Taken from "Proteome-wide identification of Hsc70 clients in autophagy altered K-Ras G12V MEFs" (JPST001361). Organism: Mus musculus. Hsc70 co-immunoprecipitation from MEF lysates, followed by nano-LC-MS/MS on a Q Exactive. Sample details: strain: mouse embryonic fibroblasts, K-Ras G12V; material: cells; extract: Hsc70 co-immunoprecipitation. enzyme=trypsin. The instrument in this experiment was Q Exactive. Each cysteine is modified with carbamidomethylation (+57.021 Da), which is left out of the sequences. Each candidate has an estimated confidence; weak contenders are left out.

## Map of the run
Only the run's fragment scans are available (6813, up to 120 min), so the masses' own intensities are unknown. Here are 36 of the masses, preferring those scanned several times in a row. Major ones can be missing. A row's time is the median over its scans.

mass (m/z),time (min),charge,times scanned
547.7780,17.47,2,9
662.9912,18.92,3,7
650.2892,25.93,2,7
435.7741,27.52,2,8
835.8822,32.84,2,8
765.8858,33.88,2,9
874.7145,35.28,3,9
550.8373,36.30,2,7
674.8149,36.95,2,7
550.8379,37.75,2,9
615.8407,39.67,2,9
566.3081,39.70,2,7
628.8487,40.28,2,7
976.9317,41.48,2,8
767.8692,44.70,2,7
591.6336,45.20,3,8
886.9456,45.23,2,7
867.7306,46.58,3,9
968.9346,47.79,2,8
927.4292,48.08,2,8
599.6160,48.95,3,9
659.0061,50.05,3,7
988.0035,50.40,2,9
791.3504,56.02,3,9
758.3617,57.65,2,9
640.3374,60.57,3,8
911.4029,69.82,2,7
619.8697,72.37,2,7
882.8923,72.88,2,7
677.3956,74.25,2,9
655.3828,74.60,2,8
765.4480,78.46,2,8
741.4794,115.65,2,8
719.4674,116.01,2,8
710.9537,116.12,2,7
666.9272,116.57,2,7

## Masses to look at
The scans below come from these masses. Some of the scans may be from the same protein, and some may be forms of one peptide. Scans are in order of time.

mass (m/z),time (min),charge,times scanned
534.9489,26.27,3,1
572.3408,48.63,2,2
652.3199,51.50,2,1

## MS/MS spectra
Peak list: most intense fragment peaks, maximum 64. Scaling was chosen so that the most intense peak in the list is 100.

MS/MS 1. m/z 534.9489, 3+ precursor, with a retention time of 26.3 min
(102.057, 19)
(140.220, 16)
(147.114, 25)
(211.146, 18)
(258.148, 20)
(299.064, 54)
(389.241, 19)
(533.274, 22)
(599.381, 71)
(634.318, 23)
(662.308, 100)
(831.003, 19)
Leading candidate: SRSTTELNDPLIEK
Est. probability: 0.90
Runners-up: nothing close
From: LIM domain only 7 (Lmo7, A0AAQ4VMW3)
Peaks accounted for:
(102.057, 19) (imm. E)
(140.220, 16) (unknown)
(147.114, 25) (y1)
(211.146, 18) (int(PL))
(258.148, 20) (y2-18)
(299.064, 54) (unknown)
(389.241, 19) (y3)
(533.274, 22) (b5)
(599.381, 71) (y5)
(634.318, 23) (a6)
(662.308, 100) (b6)
(831.003, 19) (unknown)

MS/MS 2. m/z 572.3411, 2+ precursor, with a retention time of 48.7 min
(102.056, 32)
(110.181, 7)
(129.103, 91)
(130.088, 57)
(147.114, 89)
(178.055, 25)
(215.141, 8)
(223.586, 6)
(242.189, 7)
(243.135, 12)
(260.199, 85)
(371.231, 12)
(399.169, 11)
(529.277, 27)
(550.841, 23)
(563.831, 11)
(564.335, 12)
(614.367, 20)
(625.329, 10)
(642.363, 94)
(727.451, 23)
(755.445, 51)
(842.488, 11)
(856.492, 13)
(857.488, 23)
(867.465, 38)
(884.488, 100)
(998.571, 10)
Leading candidate: KLERLEDLK
Est. probability: 0.95
Runners-up: nothing close
From: Gag-Pol polyprotein (Mela, P70355)
Peaks accounted for:
(102.056, 32) (imm. E)
(110.181, 7) (unknown)
(129.103, 91) (y1-18)
(130.088, 57) (y1-17)
(147.114, 89) (y1)
(178.055, 25) (unknown)
(215.141, 8) (int(LE-28))
(223.586, 6) (unknown)
(242.189, 7) (b2)
(243.135, 12) (int(LE))
(260.199, 85) (y2)
(371.231, 12) (b3)
(399.169, 11) (unknown)
(529.277, 27) (unknown)
(550.841, 23) (unknown)
(563.831, 11) (parent-17^2)
(564.335, 12) (parent-17^2 M+1)
(614.367, 20) (unknown)
(625.329, 10) (unknown)
(642.363, 94) (unknown)
(727.451, 23) (unknown)
(755.445, 51) (y6-18)
(842.488, 11) (unknown)
(856.492, 13) (a7)
(857.488, 23) (unknown)
(867.465, 38) (b7-17)
(884.488, 100) (b7)
(998.571, 10) (unknown)

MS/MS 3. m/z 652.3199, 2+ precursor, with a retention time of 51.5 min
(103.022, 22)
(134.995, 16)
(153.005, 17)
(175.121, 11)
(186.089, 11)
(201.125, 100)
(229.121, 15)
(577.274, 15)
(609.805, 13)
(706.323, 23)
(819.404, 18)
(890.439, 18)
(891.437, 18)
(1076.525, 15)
Leading candidate: DIGQAIECLER
Est. probability: 0.99
Runners-up: nothing close
From: Xin actin-binding repeat-containing protein 2 (Xirp2, Q4U4S6)
Peaks accounted for:
(103.022, 22) (unknown)
(134.995, 16) (unknown)
(153.005, 17) (unknown)
(175.121, 11) (y1)
(186.089, 11) (int(GQ))
(201.125, 100) (a2)
(229.121, 15) (b2)
(577.274, 15) (y4)
(609.805, 13) (unknown)
(706.323, 23) (y5)
(819.404, 18) (y6)
(890.439, 18) (y7)
(891.437, 18) (y7 M+1)
(1076.525, 15) (unknown)

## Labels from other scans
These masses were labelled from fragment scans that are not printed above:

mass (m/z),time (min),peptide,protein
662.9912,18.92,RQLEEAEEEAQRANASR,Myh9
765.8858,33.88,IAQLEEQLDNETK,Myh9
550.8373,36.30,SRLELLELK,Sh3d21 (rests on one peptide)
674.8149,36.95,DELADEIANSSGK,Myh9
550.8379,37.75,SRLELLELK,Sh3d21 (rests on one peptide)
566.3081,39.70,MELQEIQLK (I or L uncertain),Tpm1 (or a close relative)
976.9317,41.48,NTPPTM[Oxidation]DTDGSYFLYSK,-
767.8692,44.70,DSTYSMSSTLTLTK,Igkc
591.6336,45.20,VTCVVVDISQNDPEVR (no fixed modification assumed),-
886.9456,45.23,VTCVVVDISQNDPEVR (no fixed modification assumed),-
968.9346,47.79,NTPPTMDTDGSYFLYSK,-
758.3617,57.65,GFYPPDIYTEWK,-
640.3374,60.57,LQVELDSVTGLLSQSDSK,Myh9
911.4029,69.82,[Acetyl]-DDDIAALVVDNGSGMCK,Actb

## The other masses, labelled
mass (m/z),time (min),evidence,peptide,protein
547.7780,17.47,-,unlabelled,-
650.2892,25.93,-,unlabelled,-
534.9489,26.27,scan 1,SRSTTELNDPLIEK,Lmo7
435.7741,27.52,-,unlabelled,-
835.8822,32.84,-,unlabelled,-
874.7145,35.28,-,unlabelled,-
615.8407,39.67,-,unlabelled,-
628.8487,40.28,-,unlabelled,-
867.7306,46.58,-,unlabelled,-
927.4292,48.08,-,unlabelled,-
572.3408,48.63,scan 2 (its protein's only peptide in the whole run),KLERLEDLK,Mela (rests on one peptide)
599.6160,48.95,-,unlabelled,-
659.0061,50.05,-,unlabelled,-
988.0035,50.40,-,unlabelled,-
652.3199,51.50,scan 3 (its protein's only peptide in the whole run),DIGQAIECLER,Xirp2 (rests on one peptide)
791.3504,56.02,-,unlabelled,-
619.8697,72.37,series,"likely an ethoxylated polymer, one of a series 44.026 Da apart in neutral mass",-
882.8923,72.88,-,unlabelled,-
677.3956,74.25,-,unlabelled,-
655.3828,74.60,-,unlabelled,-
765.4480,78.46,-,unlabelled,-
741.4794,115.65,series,"likely an ethoxylated polymer, one of a series 44.026 Da apart in neutral mass",-
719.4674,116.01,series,"likely an ethoxylated polymer, one of a series 44.026 Da apart in neutral mass",-
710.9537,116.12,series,"likely an ethoxylated polymer, one of a series 44.026 Da apart in neutral mass",-
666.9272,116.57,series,"likely an ethoxylated polymer, one of a series 44.026 Da apart in neutral mass",-